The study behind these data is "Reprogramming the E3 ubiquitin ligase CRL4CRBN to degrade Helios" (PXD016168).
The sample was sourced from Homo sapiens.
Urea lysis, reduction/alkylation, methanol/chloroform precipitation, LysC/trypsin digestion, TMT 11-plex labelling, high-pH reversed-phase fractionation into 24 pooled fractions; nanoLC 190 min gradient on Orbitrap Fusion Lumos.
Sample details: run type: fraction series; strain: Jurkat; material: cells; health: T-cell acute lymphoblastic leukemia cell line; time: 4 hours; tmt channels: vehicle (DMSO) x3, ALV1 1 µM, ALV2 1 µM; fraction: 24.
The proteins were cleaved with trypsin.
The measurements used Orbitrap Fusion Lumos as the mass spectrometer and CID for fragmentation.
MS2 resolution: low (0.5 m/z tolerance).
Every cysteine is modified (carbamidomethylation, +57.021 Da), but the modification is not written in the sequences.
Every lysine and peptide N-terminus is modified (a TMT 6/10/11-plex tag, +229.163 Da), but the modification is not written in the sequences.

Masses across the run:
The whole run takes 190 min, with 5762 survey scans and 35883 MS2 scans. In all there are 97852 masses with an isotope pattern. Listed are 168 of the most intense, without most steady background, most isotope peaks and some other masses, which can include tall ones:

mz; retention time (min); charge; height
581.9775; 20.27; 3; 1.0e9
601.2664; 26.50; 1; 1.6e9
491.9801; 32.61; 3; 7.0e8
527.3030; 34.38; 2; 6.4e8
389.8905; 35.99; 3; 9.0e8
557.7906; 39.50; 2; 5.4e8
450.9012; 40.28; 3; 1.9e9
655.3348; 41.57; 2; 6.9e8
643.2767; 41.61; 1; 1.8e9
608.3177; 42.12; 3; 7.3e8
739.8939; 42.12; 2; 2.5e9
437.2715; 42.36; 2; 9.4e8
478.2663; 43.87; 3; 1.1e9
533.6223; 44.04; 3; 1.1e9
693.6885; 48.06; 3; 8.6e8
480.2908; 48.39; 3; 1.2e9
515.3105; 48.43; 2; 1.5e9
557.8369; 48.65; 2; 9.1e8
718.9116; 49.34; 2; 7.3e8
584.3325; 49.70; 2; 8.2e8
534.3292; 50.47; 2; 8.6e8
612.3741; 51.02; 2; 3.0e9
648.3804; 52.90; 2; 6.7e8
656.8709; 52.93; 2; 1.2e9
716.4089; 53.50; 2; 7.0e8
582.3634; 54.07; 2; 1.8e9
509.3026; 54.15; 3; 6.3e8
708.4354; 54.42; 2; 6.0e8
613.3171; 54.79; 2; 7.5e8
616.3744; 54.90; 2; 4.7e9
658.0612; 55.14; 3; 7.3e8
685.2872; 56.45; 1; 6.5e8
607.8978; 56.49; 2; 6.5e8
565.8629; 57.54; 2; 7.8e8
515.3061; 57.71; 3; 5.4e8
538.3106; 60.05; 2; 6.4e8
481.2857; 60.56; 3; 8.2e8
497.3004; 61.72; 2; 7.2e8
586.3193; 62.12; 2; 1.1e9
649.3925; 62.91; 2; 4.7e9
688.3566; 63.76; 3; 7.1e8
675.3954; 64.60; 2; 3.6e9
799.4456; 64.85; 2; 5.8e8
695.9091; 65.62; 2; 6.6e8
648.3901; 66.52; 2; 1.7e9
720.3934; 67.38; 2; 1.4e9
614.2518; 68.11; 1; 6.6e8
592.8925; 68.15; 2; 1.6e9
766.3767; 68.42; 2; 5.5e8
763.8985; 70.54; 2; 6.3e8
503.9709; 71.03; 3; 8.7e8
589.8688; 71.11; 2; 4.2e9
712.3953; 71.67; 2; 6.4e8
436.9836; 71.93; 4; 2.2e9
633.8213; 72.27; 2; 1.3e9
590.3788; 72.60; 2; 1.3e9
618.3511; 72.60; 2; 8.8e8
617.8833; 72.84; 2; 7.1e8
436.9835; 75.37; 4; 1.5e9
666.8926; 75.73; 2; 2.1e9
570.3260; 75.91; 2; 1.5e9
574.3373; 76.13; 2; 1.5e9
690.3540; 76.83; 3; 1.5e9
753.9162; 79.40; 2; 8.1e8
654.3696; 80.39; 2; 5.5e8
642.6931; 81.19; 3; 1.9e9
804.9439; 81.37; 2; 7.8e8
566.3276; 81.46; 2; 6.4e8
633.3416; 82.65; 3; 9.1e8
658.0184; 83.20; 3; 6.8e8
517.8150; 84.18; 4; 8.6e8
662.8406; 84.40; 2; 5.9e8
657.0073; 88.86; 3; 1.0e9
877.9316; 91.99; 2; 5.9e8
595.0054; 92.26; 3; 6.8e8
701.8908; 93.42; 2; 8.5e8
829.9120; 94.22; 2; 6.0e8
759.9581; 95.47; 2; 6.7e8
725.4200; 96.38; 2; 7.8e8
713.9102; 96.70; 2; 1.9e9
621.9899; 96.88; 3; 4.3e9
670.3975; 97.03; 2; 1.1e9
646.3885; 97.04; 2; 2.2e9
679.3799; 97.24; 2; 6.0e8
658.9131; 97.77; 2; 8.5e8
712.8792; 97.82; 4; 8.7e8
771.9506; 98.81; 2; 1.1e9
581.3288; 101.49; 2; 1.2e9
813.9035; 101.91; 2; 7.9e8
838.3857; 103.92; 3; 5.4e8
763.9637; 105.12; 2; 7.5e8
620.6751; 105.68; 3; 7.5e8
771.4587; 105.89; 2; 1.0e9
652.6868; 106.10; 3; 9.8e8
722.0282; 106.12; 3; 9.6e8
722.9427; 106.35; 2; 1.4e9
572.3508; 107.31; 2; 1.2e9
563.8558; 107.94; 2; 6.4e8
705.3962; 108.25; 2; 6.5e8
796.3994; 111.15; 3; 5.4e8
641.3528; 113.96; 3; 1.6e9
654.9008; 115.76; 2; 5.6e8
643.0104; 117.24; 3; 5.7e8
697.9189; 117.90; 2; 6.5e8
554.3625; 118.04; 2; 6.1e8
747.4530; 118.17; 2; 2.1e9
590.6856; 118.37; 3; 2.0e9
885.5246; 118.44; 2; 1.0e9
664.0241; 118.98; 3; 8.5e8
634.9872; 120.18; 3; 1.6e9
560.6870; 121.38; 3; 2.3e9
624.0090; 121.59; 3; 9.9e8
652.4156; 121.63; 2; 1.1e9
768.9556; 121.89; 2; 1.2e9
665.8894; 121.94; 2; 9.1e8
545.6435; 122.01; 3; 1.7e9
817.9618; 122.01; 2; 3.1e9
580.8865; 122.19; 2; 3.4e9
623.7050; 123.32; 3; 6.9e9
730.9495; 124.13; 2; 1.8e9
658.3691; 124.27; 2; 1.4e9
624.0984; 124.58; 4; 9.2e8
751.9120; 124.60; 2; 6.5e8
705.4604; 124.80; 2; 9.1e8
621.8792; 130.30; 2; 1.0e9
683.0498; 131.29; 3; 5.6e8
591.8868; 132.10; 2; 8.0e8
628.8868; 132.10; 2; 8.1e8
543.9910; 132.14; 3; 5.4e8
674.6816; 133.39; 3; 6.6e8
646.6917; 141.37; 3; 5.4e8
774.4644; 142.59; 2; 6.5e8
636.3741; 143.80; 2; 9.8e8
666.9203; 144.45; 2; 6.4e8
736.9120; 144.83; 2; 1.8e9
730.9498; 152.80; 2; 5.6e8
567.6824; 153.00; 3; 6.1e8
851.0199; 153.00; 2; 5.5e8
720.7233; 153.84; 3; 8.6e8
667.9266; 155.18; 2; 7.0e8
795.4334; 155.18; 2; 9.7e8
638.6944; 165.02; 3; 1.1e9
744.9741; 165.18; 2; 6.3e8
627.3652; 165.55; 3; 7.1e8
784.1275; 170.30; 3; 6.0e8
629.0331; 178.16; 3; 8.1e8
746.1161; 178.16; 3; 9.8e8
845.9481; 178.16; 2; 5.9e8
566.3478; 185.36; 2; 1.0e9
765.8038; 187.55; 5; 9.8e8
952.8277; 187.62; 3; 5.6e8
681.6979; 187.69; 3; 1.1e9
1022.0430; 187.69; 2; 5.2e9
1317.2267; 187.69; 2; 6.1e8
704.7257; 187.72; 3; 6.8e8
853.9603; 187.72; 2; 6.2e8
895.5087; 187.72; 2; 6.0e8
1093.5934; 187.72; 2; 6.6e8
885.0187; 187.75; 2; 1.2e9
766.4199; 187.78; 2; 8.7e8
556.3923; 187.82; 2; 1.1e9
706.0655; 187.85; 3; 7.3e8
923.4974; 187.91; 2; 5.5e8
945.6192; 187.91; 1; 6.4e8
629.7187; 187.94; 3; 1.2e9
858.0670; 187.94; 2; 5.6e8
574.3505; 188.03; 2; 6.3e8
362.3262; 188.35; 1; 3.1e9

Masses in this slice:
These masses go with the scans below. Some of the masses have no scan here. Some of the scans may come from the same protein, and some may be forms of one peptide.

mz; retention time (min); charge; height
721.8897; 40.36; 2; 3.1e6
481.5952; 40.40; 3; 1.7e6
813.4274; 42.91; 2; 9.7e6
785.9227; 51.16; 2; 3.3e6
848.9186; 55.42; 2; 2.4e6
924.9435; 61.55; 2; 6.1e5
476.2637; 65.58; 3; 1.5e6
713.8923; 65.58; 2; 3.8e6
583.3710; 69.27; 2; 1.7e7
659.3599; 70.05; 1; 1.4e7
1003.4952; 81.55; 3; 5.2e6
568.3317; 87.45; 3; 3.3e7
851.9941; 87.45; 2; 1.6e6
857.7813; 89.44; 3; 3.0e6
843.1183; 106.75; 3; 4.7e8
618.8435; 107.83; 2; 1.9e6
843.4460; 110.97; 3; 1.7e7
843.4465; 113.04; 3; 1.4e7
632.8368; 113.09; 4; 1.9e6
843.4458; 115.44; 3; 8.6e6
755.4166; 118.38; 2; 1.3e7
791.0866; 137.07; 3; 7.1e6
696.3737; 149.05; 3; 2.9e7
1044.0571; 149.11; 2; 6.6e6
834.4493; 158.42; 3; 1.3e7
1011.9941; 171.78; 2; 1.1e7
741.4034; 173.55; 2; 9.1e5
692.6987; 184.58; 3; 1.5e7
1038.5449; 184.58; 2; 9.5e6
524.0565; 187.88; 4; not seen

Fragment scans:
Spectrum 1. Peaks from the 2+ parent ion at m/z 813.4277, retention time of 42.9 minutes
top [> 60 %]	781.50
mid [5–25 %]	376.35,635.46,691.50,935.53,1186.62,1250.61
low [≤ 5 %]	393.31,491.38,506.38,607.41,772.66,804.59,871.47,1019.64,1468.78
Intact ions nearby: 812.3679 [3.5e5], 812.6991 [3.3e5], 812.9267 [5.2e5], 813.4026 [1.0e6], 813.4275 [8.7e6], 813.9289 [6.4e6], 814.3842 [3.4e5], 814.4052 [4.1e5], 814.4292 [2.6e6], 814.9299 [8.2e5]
Best hit: TM[+15.9949]ENVDSLDK
Match probability: 90%
Other contenders: n/a
From: Paired amphipathic helix protein Sin3a (SIN3A, Q96ST3)
Assignments:
y1 376.35
y2 491.38
b3 607.41
y4 691.50
precursor-H2O 2+ 804.59
b6 935.53
y7 1019.64
b9 1250.61

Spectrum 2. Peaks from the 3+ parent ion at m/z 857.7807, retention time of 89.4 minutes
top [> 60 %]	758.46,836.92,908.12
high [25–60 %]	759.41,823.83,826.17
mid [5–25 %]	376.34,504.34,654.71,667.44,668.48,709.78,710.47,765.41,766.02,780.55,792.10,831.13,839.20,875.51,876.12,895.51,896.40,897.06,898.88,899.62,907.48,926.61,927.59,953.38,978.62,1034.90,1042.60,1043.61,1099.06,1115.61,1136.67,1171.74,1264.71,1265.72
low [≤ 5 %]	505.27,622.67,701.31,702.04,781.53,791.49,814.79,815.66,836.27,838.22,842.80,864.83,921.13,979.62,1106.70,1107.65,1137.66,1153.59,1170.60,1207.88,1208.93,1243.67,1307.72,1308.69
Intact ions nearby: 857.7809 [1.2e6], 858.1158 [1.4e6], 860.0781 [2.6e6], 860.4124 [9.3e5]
Best hit: LGQS[+27.9949]DPAPLQHQM[+15.9949]DIYQK
Match probability: 80%
Other contenders: n/a
From: Transketolase (TKT, P29401), if the peptide is right
Assignments:
y1 376.34
y2 504.34
y8 2+ 654.71
y3 667.44
b5 758.46
b5 isotope 759.41
b12 2+ 765.41
y4 780.55
y4 isotope 781.53
y11 2+ 823.83
y5 895.51
y13 2+ 907.48
b7 926.61
b7 isotope 927.59
b15 2+ 953.38
y6 1042.60
b9 1136.67
y7-NH3 1153.59
y7 1170.60
b10 1264.71
y8 1307.72
y8 isotope 1308.69

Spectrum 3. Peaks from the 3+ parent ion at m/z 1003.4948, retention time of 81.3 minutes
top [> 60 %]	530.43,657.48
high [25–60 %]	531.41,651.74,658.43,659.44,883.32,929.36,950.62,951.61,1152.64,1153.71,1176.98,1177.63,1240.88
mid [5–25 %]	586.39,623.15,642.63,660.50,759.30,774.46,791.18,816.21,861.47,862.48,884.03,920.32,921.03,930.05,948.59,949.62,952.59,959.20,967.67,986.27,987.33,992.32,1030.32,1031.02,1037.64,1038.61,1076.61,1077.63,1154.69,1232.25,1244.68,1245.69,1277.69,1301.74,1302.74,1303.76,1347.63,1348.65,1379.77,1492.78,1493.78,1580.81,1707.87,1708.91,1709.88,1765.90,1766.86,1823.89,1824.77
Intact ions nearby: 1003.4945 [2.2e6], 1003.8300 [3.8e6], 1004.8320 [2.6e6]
Best hit: PQMAPPVSDPENSQGPAAGSSDEPGK
Match probability: 99%
Other contenders: n/a
From: Cell division cycle-associated protein 2 (CDCA2, Q69YH5)
Assignments:
y3 530.43
y3 isotope 531.41
b3 586.39
y11 2+ 623.15
y12 2+ 651.74
b4 657.48
b4 isotope 658.43
y4 659.44
y4 isotope 660.50
y14 2+ 759.30
y5 774.46
y15 2+ 816.21
y6 861.47
y6 isotope 862.48
b15 2+ 883.32
y17 2+ 929.36
y7 948.59
b7 950.62
y19 2+ 1030.32
b19 2+ 1031.02
b8 1037.64
y9 1076.61
b9 1152.64
y22 2+ 1176.98
y11 1244.68
y24 2+ 1277.69
y12 1301.74
b12 1492.78
b12 isotope 1493.78
b14 1707.87

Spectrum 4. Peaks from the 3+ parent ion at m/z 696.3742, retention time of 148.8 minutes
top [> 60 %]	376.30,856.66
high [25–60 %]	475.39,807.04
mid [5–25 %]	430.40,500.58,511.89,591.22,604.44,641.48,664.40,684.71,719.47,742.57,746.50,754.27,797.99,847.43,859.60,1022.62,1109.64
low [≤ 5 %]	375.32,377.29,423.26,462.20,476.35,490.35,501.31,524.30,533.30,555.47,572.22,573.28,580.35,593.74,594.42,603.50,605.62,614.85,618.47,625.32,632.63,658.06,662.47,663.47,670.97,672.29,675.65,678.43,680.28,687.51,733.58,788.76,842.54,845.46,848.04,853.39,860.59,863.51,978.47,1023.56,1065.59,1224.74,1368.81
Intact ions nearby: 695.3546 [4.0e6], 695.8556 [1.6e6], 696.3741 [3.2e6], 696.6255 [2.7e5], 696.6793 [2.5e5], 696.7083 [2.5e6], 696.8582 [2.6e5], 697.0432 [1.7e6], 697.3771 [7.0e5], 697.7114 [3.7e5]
Best hit: LFQQIYSDGSDEVK
Match probability: 99%
Other contenders: n/a
From: Protein SGT1 homolog (SUGT1, Q9Y2Z0)
Assignments:
y1 376.30
y1 isotope 377.29
y2 475.39
y2 isotope 476.35
b2 490.35
b6 2+ 511.89
y8 2+ 533.30
b7 2+ 555.47
y3 604.44
y3 isotope 605.62
y9 2+ 614.85
b3 618.47
b9 2+ 641.48
b10 2+ 684.71
y4 719.47
b11 2+ 742.57
b4 746.50
b12-H2O 2+ 797.99
b12 2+ 807.04
b5-NH3 842.54
b13 2+ 856.66
b5 859.60
b5 isotope 860.59
y6 863.51
y7 978.47
b6 1022.62
b6 isotope 1023.56
y8 1065.59
b7 1109.64
b8 1224.74
b10 1368.81

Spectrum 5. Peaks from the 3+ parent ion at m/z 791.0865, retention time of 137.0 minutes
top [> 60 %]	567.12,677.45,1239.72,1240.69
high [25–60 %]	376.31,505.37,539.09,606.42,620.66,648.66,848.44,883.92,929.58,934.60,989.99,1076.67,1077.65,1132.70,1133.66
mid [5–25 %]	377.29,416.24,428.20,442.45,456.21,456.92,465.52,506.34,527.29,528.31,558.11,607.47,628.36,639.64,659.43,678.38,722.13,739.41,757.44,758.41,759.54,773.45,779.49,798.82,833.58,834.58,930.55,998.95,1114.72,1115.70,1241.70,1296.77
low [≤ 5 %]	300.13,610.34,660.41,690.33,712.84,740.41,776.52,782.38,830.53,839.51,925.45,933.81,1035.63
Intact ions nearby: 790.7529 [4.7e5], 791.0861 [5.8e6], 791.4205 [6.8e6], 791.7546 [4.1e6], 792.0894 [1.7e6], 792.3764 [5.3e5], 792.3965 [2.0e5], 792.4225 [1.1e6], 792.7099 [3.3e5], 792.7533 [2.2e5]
Best hit: SVPTS[+27.9949]TVFYPSDGVATEK
Match probability: 35%
Other contenders: SVPTST[+27.9949]VFYPSDGVATEK (20%); SVPT[+27.9949]STVFYPSDGVATEK (20%); S[+27.9949]VPTSTVFYPSDGVATEK (5%)
From: Transketolase (TKT, P29401)
Assignments for the leading candidate:
y1 376.31
y1 isotope 377.29
b2 416.24
b7 2+ 465.52
y2 505.37
y2 isotope 506.34
b8 2+ 539.09
y9 2+ 567.12
y3 606.42
y3 isotope 607.47
b9 2+ 620.66
y10 2+ 648.66
y4-H2O 659.43
y4 677.45
y4 isotope 678.38
y11 2+ 722.13
y5-NH3 759.54
y5 776.52
b6 830.53
y6 833.58
b15 2+ 883.92
b7 929.58
b17 2+ 998.95
y8 1035.63
b8 1076.67
y9 1132.70
b9 1239.72

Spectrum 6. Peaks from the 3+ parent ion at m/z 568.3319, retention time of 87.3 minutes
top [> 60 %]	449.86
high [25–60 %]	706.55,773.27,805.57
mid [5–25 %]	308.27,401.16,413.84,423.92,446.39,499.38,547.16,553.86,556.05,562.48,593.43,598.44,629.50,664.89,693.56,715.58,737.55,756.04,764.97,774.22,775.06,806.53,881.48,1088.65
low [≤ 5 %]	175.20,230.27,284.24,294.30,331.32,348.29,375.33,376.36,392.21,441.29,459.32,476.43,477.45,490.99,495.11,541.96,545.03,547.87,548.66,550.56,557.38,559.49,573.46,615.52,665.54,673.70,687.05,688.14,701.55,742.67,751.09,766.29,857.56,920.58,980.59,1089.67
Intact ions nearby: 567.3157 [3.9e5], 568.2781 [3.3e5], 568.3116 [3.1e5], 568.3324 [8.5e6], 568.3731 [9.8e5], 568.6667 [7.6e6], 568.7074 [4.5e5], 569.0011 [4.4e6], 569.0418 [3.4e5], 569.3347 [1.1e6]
Best hit: TQRPADVIFATVR
Match probability: 99%
Other contenders: n/a
From: DNA replication licensing factor MCM7 (MCM7, P33993)
Assignments:
y1 175.20
b3 2+ 308.27
b1 331.32
y3 375.33
y4 446.39
b6 2+ 449.86
b2 459.32
b7 2+ 499.38
y10 2+ 545.03
b8-H2O 2+ 547.16
b8 2+ 556.05
precursor-H2O 3+ 562.48
y5 593.43
b3-NH3 598.44
b3 615.52
b9 2+ 629.50
b10 2+ 664.89
y12 2+ 687.05
y6 706.55
b11 2+ 715.58
b12-H2O 2+ 756.04
b12 2+ 764.97
y7 805.57
y7 isotope 806.53
y8 920.58
y10 1088.65
y10 isotope 1089.67

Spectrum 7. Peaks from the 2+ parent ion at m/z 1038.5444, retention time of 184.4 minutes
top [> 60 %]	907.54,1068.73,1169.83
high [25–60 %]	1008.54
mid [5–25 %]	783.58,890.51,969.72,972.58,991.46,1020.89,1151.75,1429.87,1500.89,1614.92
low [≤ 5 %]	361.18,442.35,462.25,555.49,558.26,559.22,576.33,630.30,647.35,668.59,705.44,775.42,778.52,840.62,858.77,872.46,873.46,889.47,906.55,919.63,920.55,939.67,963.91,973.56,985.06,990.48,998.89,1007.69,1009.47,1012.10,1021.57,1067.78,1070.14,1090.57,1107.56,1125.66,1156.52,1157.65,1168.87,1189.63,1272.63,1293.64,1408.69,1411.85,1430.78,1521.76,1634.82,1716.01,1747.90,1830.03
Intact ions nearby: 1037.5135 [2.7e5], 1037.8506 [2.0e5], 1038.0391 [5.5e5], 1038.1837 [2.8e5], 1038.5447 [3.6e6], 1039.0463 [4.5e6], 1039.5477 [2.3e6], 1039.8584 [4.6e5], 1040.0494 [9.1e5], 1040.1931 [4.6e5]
Best hit: VLLLDGEVTPYANTNNN
Match probability: 99%
Other contenders: n/a
From: Plasma membrane calcium-transporting ATPase 4 (ATP2B4, P23634)
Assignments:
y3 361.18
b2 442.35
y4 462.25
b3 555.49
y5-H2O 558.26
y5 576.33
y6-NH3 630.30
y6 647.35
b4 668.59
b5 783.58
b6 840.62
y8-H2O 889.47
y8-NH3 890.51
y8 907.54
b7 969.72
y9-H2O 990.48
y9-NH3 991.46
y9 1008.54
y9 isotope 1009.47
b8 1068.73
y10 1107.56
b9-H2O 1151.75
b9 1169.83
y12 1293.64
y13 1408.69
b11-H2O 1411.85
b11 1429.87
b11 isotope 1430.78
b12 1500.89
y14 1521.76
b13 1614.92
y15 1634.82
b14 1716.01
y16 1747.90
b15 1830.03

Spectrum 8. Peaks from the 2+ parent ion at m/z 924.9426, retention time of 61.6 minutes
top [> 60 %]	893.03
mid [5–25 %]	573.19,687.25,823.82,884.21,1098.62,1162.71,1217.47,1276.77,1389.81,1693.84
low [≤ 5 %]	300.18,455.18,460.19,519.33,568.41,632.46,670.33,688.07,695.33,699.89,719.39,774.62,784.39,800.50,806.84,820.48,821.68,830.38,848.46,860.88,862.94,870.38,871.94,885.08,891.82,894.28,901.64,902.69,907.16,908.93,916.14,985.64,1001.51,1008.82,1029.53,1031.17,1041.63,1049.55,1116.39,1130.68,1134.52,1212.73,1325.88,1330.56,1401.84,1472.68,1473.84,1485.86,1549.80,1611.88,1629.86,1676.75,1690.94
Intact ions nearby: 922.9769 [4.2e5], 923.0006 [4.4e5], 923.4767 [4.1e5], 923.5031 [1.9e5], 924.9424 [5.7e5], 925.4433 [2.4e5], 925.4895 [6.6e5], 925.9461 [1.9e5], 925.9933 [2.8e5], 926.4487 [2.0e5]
Best hit: M[+15.9949]AAISESNINLCGSH
Match probability: 99%
Other contenders: n/a
From: Transketolase (TKT, P29401)
Assignments:
y3 300.18
y4 460.19
b3 519.33
y5 573.19
b4 632.46
y6 687.25
y6 isotope 688.07
y7 800.50
a6 820.48
b6 848.46
precursor-H2O 2+ 916.14
y9 1001.51
b8 1049.55
b9 1162.71
y11 1217.47
b10 1276.77
y12 1330.56
b11 1389.81
y14 1472.68
y14 isotope 1473.84
b12 1549.80
b14 1693.84

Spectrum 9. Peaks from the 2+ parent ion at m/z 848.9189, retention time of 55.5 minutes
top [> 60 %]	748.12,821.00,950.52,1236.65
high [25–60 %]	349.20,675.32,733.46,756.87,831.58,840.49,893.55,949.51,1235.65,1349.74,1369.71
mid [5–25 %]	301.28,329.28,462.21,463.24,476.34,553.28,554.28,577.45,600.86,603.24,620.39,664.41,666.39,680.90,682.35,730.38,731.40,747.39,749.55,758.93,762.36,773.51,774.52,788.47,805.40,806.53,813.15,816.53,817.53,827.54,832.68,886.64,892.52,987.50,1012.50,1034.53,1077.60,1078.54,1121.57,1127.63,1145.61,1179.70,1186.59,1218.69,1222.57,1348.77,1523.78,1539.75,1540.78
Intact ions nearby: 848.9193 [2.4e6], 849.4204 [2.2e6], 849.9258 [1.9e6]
Best hit: unassigned

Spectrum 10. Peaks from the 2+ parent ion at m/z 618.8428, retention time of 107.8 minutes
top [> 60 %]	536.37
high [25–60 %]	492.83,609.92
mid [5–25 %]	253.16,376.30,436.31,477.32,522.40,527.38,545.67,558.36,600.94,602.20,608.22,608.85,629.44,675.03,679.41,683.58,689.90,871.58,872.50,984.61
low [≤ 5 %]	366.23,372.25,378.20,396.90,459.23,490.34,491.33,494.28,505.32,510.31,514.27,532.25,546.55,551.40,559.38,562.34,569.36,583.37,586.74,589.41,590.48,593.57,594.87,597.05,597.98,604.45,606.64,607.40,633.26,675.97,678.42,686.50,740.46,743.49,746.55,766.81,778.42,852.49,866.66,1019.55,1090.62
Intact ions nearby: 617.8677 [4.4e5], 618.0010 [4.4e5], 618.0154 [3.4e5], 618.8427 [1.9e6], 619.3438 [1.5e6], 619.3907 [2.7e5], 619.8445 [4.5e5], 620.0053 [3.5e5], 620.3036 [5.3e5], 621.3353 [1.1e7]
Best hit: TQVAGGQLSF
Match probability: 99%
Other contenders: n/a
From: Ran GTPase-activating protein 1 (RANGAP1, P46060)
Assignments:
y2 253.16
y3 366.23
b2 459.23
y4-NH3 477.32
y4 494.28
y5 551.40
b3 558.36
b3 isotope 559.38
y6 608.22
precursor-H2O 2+ 609.92
b4 629.44
y7 679.41
b5 686.50
b6 743.49
y8 778.42
b7 871.58
b7 isotope 872.50
b8 984.61

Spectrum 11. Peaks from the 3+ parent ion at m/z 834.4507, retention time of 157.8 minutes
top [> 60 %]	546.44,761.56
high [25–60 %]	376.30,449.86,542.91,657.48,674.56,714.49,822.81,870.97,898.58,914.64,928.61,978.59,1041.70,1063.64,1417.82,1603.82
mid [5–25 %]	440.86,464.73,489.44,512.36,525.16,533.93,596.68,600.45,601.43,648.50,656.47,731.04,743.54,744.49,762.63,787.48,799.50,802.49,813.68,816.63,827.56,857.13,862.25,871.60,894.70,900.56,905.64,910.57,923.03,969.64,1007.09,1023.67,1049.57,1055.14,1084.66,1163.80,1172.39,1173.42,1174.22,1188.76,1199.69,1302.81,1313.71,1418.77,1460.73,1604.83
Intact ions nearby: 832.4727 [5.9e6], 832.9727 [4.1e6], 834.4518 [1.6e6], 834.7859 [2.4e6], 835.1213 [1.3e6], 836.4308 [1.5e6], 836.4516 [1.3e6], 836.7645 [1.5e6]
Best hit: EQNLITLFNDGEHSQGLK
Match probability: 99%
Other contenders: n/a
From: Erythroid differentiation-related factor 1 (EDRF1, Q3B7T1)
Assignments:
y1 376.30
y6 2+ 449.86
y2 489.44
b7-H2O 2+ 512.36
y8 2+ 542.91
y3 546.44
y14 3+ 596.68
y9 2+ 600.45
b3 601.43
y10-H2O 2+ 648.50
y4-H2O 656.47
y10 2+ 657.48
y4 674.56
b4 714.49
y11 2+ 731.04
y5-H2O 743.54
y5 761.56
y5 isotope 762.63
y12 2+ 787.48
b12 2+ 802.49
b5 827.56
b13-H2O 2+ 862.25
b13 2+ 870.97
y14 2+ 894.70
y6 898.58
a6 900.56
b14-H2O 2+ 905.64
b6-H2O 910.57
b14 2+ 914.64
b6 928.61
b15-H2O 2+ 969.64
b15 2+ 978.59
b16 2+ 1007.09
b7-H2O 1023.67
b7 1041.70
b17 2+ 1063.64
y8 1084.66
b8 1188.76
y9 1199.69
b9 1302.81
y10 1313.71
b10 1417.82
b10 isotope 1418.77
y11 1460.73
b12 1603.82
b12 isotope 1604.83

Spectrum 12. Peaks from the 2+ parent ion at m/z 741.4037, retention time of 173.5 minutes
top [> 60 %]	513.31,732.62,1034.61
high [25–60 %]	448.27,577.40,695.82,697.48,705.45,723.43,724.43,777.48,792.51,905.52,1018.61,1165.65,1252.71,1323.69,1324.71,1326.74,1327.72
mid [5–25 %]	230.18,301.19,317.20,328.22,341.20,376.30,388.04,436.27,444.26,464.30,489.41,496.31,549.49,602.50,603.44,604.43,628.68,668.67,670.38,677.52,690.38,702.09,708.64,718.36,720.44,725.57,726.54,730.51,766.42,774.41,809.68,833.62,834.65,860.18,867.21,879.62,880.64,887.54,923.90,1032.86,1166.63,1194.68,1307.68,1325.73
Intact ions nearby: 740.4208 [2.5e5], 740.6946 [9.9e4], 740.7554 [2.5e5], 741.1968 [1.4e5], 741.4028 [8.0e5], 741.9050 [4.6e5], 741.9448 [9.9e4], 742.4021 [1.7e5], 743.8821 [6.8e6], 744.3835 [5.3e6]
Best hit: SFLQSLECLR
Match probability: 99%
Other contenders: n/a
From: Uncharacterized protein C11orf96 (C11orf96, Q7Z7L8)
Assignments:
b1 317.20
a2 436.27
y3 448.27
b2 464.30
a3 549.49
b3 or y4 577.40
a4 677.52
y5 690.38
b4 705.45
precursor-H2O 2+ 732.62
b5-H2O 774.41
y6 777.48
b5 792.51
b6-H2O 887.54
y7 905.52
y8 1018.61
b7 1034.61
y9 1165.65
y9 isotope 1166.63
b8 1194.68
b9 1307.68

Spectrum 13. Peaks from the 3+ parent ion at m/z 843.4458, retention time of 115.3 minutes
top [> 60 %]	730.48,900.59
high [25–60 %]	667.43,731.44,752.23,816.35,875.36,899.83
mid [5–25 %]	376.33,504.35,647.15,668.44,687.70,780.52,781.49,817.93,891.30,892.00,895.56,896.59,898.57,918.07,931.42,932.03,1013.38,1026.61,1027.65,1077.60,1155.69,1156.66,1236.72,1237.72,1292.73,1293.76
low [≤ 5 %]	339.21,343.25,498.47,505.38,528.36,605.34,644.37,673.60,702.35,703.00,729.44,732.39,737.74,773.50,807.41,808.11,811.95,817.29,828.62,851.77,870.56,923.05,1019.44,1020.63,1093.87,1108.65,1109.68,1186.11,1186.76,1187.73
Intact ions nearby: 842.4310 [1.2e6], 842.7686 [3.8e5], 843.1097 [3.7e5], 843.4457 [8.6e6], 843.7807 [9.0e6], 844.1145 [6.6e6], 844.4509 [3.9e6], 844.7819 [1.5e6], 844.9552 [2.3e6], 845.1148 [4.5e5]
Best hit: LGQSDPAPLQHQ[+0.9840]MDIYQK
Match probability: 98%
Other contenders: n/a
From: Transketolase (TKT, P29401)
Assignments:
b1 343.25
y1 376.33
y2 504.35
y2 isotope 505.38
b3 528.36
y8 2+ 647.15
y3 667.43
y3 isotope 668.44
b11 2+ 687.70
b5 730.48
b5 isotope 731.44
b12 2+ 752.23
y4 780.52
y4 isotope 781.49
y11 2+ 816.35
a7 870.56
b14 2+ 875.36
y5 895.56
y5 isotope 896.59
b7 898.57
y13 2+ 899.83
b16 2+ 1013.38
y6 1026.61
y6 isotope 1027.65
b9 1108.65
y7 1155.69
b10 1236.72
b10 isotope 1237.72
y8 1292.73

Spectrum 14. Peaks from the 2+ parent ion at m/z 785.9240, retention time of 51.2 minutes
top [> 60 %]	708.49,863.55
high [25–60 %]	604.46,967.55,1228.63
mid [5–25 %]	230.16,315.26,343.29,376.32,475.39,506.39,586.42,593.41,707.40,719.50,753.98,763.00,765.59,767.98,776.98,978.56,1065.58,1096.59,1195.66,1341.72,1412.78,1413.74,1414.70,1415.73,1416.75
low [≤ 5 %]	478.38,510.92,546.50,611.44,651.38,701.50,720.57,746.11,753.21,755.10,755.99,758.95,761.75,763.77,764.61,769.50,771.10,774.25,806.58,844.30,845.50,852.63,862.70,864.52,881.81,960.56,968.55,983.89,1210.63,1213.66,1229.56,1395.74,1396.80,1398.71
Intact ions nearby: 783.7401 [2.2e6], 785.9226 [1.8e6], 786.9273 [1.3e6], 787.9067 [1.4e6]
Compared with scan 4, the neutral mass is about 516.27 Da lighter. Recurring here: that scan's y1, y2, y3, y4, y6, y7 and y8. Moved by the same mass: that scan's b5 to 343.29 (b1 here), b6 to 506.39 (b2 here), b7 to 593.41 (b3 here), b8 to 708.49 (b4 here), b10 to 852.63 (b6 here).
Best hit: IYSDGSDEVK
Match probability: 99%
Other contenders: n/a
From: Protein SGT1 homolog (SUGT1, Q9Y2Z0)
Assignments:
a1 315.26
b1 343.29
y1 376.32
y2 475.39
a2 478.38
b2 506.39
y3-H2O 586.42
b3 593.41
y3 604.46
y4-H2O 701.50
b4 708.49
y4 719.50
y4 isotope 720.57
b5 765.59
precursor-H2O 2+ 776.98
y5 806.58
b6 852.63
y6 863.55
y6 isotope 864.52
y7-H2O 960.56
b7 967.55
b7 isotope 968.55
y7 978.56
y8 1065.58
b8 1096.59
b9 1195.66
y9-H2O 1210.63
y9 1228.63
y9 isotope 1229.56

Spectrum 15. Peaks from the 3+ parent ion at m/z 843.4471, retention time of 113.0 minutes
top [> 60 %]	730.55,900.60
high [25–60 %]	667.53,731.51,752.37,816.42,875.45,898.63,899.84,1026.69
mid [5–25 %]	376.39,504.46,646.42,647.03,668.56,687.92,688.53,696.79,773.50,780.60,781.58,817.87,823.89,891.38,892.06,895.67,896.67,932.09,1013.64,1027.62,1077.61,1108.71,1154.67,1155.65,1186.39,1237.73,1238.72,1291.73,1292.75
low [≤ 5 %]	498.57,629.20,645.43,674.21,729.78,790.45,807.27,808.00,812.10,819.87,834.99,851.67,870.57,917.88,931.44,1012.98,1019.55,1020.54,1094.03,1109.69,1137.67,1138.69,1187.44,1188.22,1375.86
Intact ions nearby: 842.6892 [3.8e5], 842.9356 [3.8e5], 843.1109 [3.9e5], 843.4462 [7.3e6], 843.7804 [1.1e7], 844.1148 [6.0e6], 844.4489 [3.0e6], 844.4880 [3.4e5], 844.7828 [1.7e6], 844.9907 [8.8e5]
The same precursor as scan 13, but 2 min earlier. A modification may sit on another residue here, which would move the fragments between the two sites. Shared peaks include that scan's y1, y2, y3, y4, y5, y6, y11 2+ and y13 2+.
Best hit: LGQSDPAPLQ[+0.9840]HQMDIYQK
Match probability: 90%
Other contenders: n/a
From: Transketolase (TKT, P29401)
Assignments:
y1 376.39
y2 504.46
y8 2+ 646.42
y3 667.53
y3 isotope 668.56
b11 2+ 687.92
b5 730.55
b5 isotope 731.51
b12 2+ 752.37
y4 780.60
y4 isotope 781.58
y11 2+ 816.42
b13 2+ 817.87
y12 2+ 851.67
a7 870.57
y5 895.67
y5 isotope 896.67
b7 898.63
y13 2+ 899.84
y6 1026.69
y6 isotope 1027.62
b9 1108.71
y7-NH3 1137.67
y7-NH3 isotope 1138.69
y7 1154.67
b10 1237.73
y8 1291.73

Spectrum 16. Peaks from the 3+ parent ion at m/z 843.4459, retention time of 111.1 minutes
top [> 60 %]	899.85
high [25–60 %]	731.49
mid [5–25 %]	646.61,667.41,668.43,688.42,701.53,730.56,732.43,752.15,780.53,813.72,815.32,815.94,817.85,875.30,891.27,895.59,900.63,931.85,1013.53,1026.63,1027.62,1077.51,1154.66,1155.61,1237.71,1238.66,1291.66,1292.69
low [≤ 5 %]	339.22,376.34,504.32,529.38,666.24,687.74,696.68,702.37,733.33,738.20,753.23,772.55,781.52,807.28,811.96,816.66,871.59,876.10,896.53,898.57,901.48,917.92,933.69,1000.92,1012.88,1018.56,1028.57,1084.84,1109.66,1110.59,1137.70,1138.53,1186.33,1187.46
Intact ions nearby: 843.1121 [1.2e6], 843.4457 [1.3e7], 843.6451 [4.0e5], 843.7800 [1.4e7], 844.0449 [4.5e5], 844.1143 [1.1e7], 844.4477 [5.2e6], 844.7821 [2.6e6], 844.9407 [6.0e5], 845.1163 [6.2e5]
Same precursor as scan 13, but 4 min earlier. A modification may sit on another residue here, which would move the fragments between the two sites. Shared peaks include scan 13's y1, y2, y3, y4, y5, y6, y11 2+ and y13 2+.
Best hit: LGQSDPAPLQ[+0.9840]HQMDIYQK
Match probability: 65%
Other contenders: LGQ[+0.9840]SDPAPLQHQMDIYQK (10%); LGQSDPAPLQHQ[+0.9840]MDIYQK (10%)
From: Transketolase (TKT, P29401)
Assignments for the leading candidate:
y1 376.34
y2 504.32
y8 2+ 646.61
y3 667.41
y3 isotope 668.43
b5 730.56
b12 2+ 752.15
y4 780.53
y4 isotope 781.52
y11 2+ 815.94
b13 2+ 817.85
b14 2+ 875.30
y5 895.59
y5 isotope 896.53
b7 898.57
y13 2+ 899.85
b15 2+ 931.85
y6 1026.63
y6 isotope 1027.62
b17 2+ 1077.51
y7-NH3 1137.70
y7-NH3 isotope 1138.53
y7 1154.66
y7 isotope 1155.61
b10 1237.71
b10 isotope 1238.66
y8 1291.66

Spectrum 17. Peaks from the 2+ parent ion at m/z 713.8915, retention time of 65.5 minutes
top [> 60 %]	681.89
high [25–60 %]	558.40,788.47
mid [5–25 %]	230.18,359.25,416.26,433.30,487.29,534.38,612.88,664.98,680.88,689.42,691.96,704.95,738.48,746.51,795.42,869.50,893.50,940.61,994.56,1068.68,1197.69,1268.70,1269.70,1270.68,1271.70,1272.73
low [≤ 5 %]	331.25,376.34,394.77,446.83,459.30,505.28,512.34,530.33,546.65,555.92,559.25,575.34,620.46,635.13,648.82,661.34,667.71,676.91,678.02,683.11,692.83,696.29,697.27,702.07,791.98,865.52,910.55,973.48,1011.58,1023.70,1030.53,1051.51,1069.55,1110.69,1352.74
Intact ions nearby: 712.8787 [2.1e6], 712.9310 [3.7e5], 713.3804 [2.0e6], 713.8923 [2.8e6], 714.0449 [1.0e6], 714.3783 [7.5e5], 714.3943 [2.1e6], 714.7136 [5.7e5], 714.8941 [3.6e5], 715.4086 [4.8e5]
Best hit: EGAAMGFTGK
Match probability: 99%
Other contenders: n/a
From: Citramalyl-CoA lyase, mitochondrial (CLYBL, Q8N0X4)
Assignments:
a1 331.25
b1 359.25
y1 376.34
b2 416.26
y2 433.30
a3 459.30
b3 487.29
a4 530.33
y3 534.38
b4 558.40
b4 isotope 559.25
b5 689.42
precursor-H2O 2+ 704.95
y5 738.48
b6 746.51
a7 865.52
y6 869.50
b7 893.50
y7 940.61
y8 1011.58
y9 1068.68
y9 isotope 1069.55

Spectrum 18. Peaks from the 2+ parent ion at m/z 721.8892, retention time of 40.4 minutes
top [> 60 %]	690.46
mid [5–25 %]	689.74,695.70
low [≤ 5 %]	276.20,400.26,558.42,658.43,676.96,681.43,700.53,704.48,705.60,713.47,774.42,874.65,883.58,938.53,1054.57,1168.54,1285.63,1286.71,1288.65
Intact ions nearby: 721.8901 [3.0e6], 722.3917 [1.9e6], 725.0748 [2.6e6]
Best hit: EGAAM[+15.9949]GFTGK
Match probability: 90%
Other contenders: n/a
From: Citramalyl-CoA lyase, mitochondrial (CLYBL, Q8N0X4)
Assignments:
b4 558.42

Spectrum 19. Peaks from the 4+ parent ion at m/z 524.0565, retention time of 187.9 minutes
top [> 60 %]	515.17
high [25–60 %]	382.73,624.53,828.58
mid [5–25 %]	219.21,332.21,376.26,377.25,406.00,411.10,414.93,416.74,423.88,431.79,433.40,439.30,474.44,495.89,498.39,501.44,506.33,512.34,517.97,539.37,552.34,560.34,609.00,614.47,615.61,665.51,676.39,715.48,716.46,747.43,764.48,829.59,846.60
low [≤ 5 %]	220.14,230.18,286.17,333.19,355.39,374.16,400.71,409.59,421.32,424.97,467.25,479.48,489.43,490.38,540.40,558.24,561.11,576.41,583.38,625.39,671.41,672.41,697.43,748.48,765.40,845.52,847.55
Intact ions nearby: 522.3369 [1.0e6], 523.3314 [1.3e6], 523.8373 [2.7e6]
Best hit: LFADAVQELLPQYK
Match probability: 99%
Other contenders: n/a
From: DNA replication licensing factor MCM7 (MCM7, P33993)
Assignments:
y1 376.26
y4 2+ 382.73
y5 2+ 439.30
y2 539.37
y2 isotope 540.40
y7 2+ 560.34
b9 2+ 609.00
y8 2+ 624.53
b4 676.39
b5 747.43
b5 isotope 748.48
y4 764.48
y4 isotope 765.40
b6-H2O 828.58
b6 846.60
b6 isotope 847.55

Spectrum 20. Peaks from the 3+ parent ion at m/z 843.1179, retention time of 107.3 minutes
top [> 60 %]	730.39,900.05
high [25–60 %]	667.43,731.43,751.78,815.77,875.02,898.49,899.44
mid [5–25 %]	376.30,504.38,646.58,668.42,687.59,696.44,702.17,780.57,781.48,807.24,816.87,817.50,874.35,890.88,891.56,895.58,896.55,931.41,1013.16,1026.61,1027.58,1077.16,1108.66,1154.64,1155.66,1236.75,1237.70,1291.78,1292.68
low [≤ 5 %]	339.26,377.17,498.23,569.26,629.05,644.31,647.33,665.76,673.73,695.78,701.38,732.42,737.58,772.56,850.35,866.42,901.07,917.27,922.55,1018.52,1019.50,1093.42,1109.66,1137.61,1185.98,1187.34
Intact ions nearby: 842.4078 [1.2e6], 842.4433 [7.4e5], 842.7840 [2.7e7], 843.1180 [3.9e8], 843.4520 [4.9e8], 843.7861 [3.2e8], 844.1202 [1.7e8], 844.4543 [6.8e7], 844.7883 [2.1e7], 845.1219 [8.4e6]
Compared with scan 13, the neutral mass is about 0.98 Da lighter. Recurring here: scan 13's b12 2+, y1, y2, y3, y4, y5, y6 and y13 2+.
Best hit: LGQSDPAPLQHQMDIYQK
Match probability: 99%
Other contenders: n/a
From: Transketolase (TKT, P29401)
Assignments:
y1 376.30
y1 isotope 377.17
y2 504.38
y8 2+ 646.58
y3 667.43
y3 isotope 668.42
b11 2+ 687.59
y9-H2O 2+ 701.38
b5 730.39
b5 isotope 731.43
b12 2+ 751.78
y4 780.57
y4 isotope 781.48
y11 2+ 815.77
y5 895.58
y5 isotope 896.55
b7 898.49
y13 2+ 899.44
b15 2+ 931.41
y6 1026.61
y6 isotope 1027.58
b9 1108.66
b9 isotope 1109.66
y7-NH3 1137.61
y7 1154.64
y7 isotope 1155.66
b10 1236.75
y8 1291.78

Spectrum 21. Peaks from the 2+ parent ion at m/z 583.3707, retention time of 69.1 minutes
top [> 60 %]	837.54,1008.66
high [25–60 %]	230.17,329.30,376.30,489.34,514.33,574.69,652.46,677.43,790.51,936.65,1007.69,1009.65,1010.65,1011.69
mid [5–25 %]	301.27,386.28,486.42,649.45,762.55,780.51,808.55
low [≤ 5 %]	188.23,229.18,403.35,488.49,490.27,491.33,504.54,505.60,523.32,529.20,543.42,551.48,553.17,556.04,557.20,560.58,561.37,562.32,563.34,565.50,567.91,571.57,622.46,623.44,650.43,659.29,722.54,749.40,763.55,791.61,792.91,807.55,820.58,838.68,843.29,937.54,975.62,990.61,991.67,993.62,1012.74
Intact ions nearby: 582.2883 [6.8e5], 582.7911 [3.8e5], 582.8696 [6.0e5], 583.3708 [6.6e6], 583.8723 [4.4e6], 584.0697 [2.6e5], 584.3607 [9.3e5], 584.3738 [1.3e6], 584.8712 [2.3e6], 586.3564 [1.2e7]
Best hit: no reliable match

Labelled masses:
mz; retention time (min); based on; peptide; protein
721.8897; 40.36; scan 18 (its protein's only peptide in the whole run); EGAAM[+15.9949]GFTGK; CLYBL (rests on one peptide)
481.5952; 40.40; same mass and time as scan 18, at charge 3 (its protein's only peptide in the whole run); EGAAM[+15.9949]GFTGK; CLYBL (rests on one peptide)
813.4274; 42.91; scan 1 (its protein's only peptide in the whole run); TM[+15.9949]ENVDSLDK; SIN3A (rests on one peptide)
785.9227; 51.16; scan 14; IYSDGSDEVK; SUGT1
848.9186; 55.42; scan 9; unknown; -
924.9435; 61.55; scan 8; M[+15.9949]AAISESNINLCGSH; TKT
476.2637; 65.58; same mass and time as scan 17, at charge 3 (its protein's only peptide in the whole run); EGAAMGFTGK; CLYBL (rests on one peptide)
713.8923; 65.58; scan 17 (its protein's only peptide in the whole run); EGAAMGFTGK; CLYBL (rests on one peptide)
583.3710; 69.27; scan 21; unknown; -
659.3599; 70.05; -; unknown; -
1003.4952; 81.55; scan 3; PQMAPPVSDPENSQGPAAGSSDEPGK; CDCA2
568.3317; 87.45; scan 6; TQRPADVIFATVR; MCM7
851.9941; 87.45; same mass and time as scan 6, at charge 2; TQRPADVIFATVR; MCM7
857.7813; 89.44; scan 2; LGQS[+27.9949]DPAPLQHQM[+15.9949]DIYQK (uncertain); TKT, if the peptide is right
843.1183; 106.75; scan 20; LGQSDPAPLQHQMDIYQK; TKT
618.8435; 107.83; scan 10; TQVAGGQLSF; RANGAP1
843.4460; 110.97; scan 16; LGQSDPAPLQ[+0.9840]HQMDIYQK (site uncertain); TKT
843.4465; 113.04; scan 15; LGQSDPAPLQ[+0.9840]HQMDIYQK; TKT
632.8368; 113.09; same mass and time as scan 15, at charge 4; LGQSDPAPLQ[+0.9840]HQMDIYQK; TKT
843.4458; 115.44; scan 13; LGQSDPAPLQHQ[+0.9840]MDIYQK; TKT
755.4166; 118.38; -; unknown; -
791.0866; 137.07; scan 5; SVPTS[+27.9949]TVFYPSDGVATEK (site uncertain); TKT
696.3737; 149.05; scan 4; LFQQIYSDGSDEVK; SUGT1
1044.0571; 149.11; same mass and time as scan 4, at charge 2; LFQQIYSDGSDEVK; SUGT1
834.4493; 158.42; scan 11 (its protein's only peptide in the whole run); EQNLITLFNDGEHSQGLK; EDRF1 (rests on one peptide)
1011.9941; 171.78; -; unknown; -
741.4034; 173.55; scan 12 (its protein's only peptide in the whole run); SFLQSLECLR; C11orf96 (rests on one peptide)
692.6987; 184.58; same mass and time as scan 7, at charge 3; VLLLDGEVTPYANTNNN; ATP2B4
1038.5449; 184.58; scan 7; VLLLDGEVTPYANTNNN; ATP2B4
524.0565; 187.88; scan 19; LFADAVQELLPQYK; MCM7

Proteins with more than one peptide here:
- Scans 4 and 14: 2 peptides of Protein SGT1 homolog (SUGT1, Q9Y2Z0). These scans cover residues 312-325 of its 365 residues.
- Scans 5, 8, 13, 15, 16 and 20: 3 peptides of Transketolase (TKT, P29401). These scans cover residues 187-204, 402-416 and 439-456 of its 623 residues. Scan 2 may belong here too.
- Scans 6 and 19: 2 peptides of DNA replication licensing factor MCM7 (MCM7, P33993). These scans cover residues 76-89 and 654-666 of its 719 residues.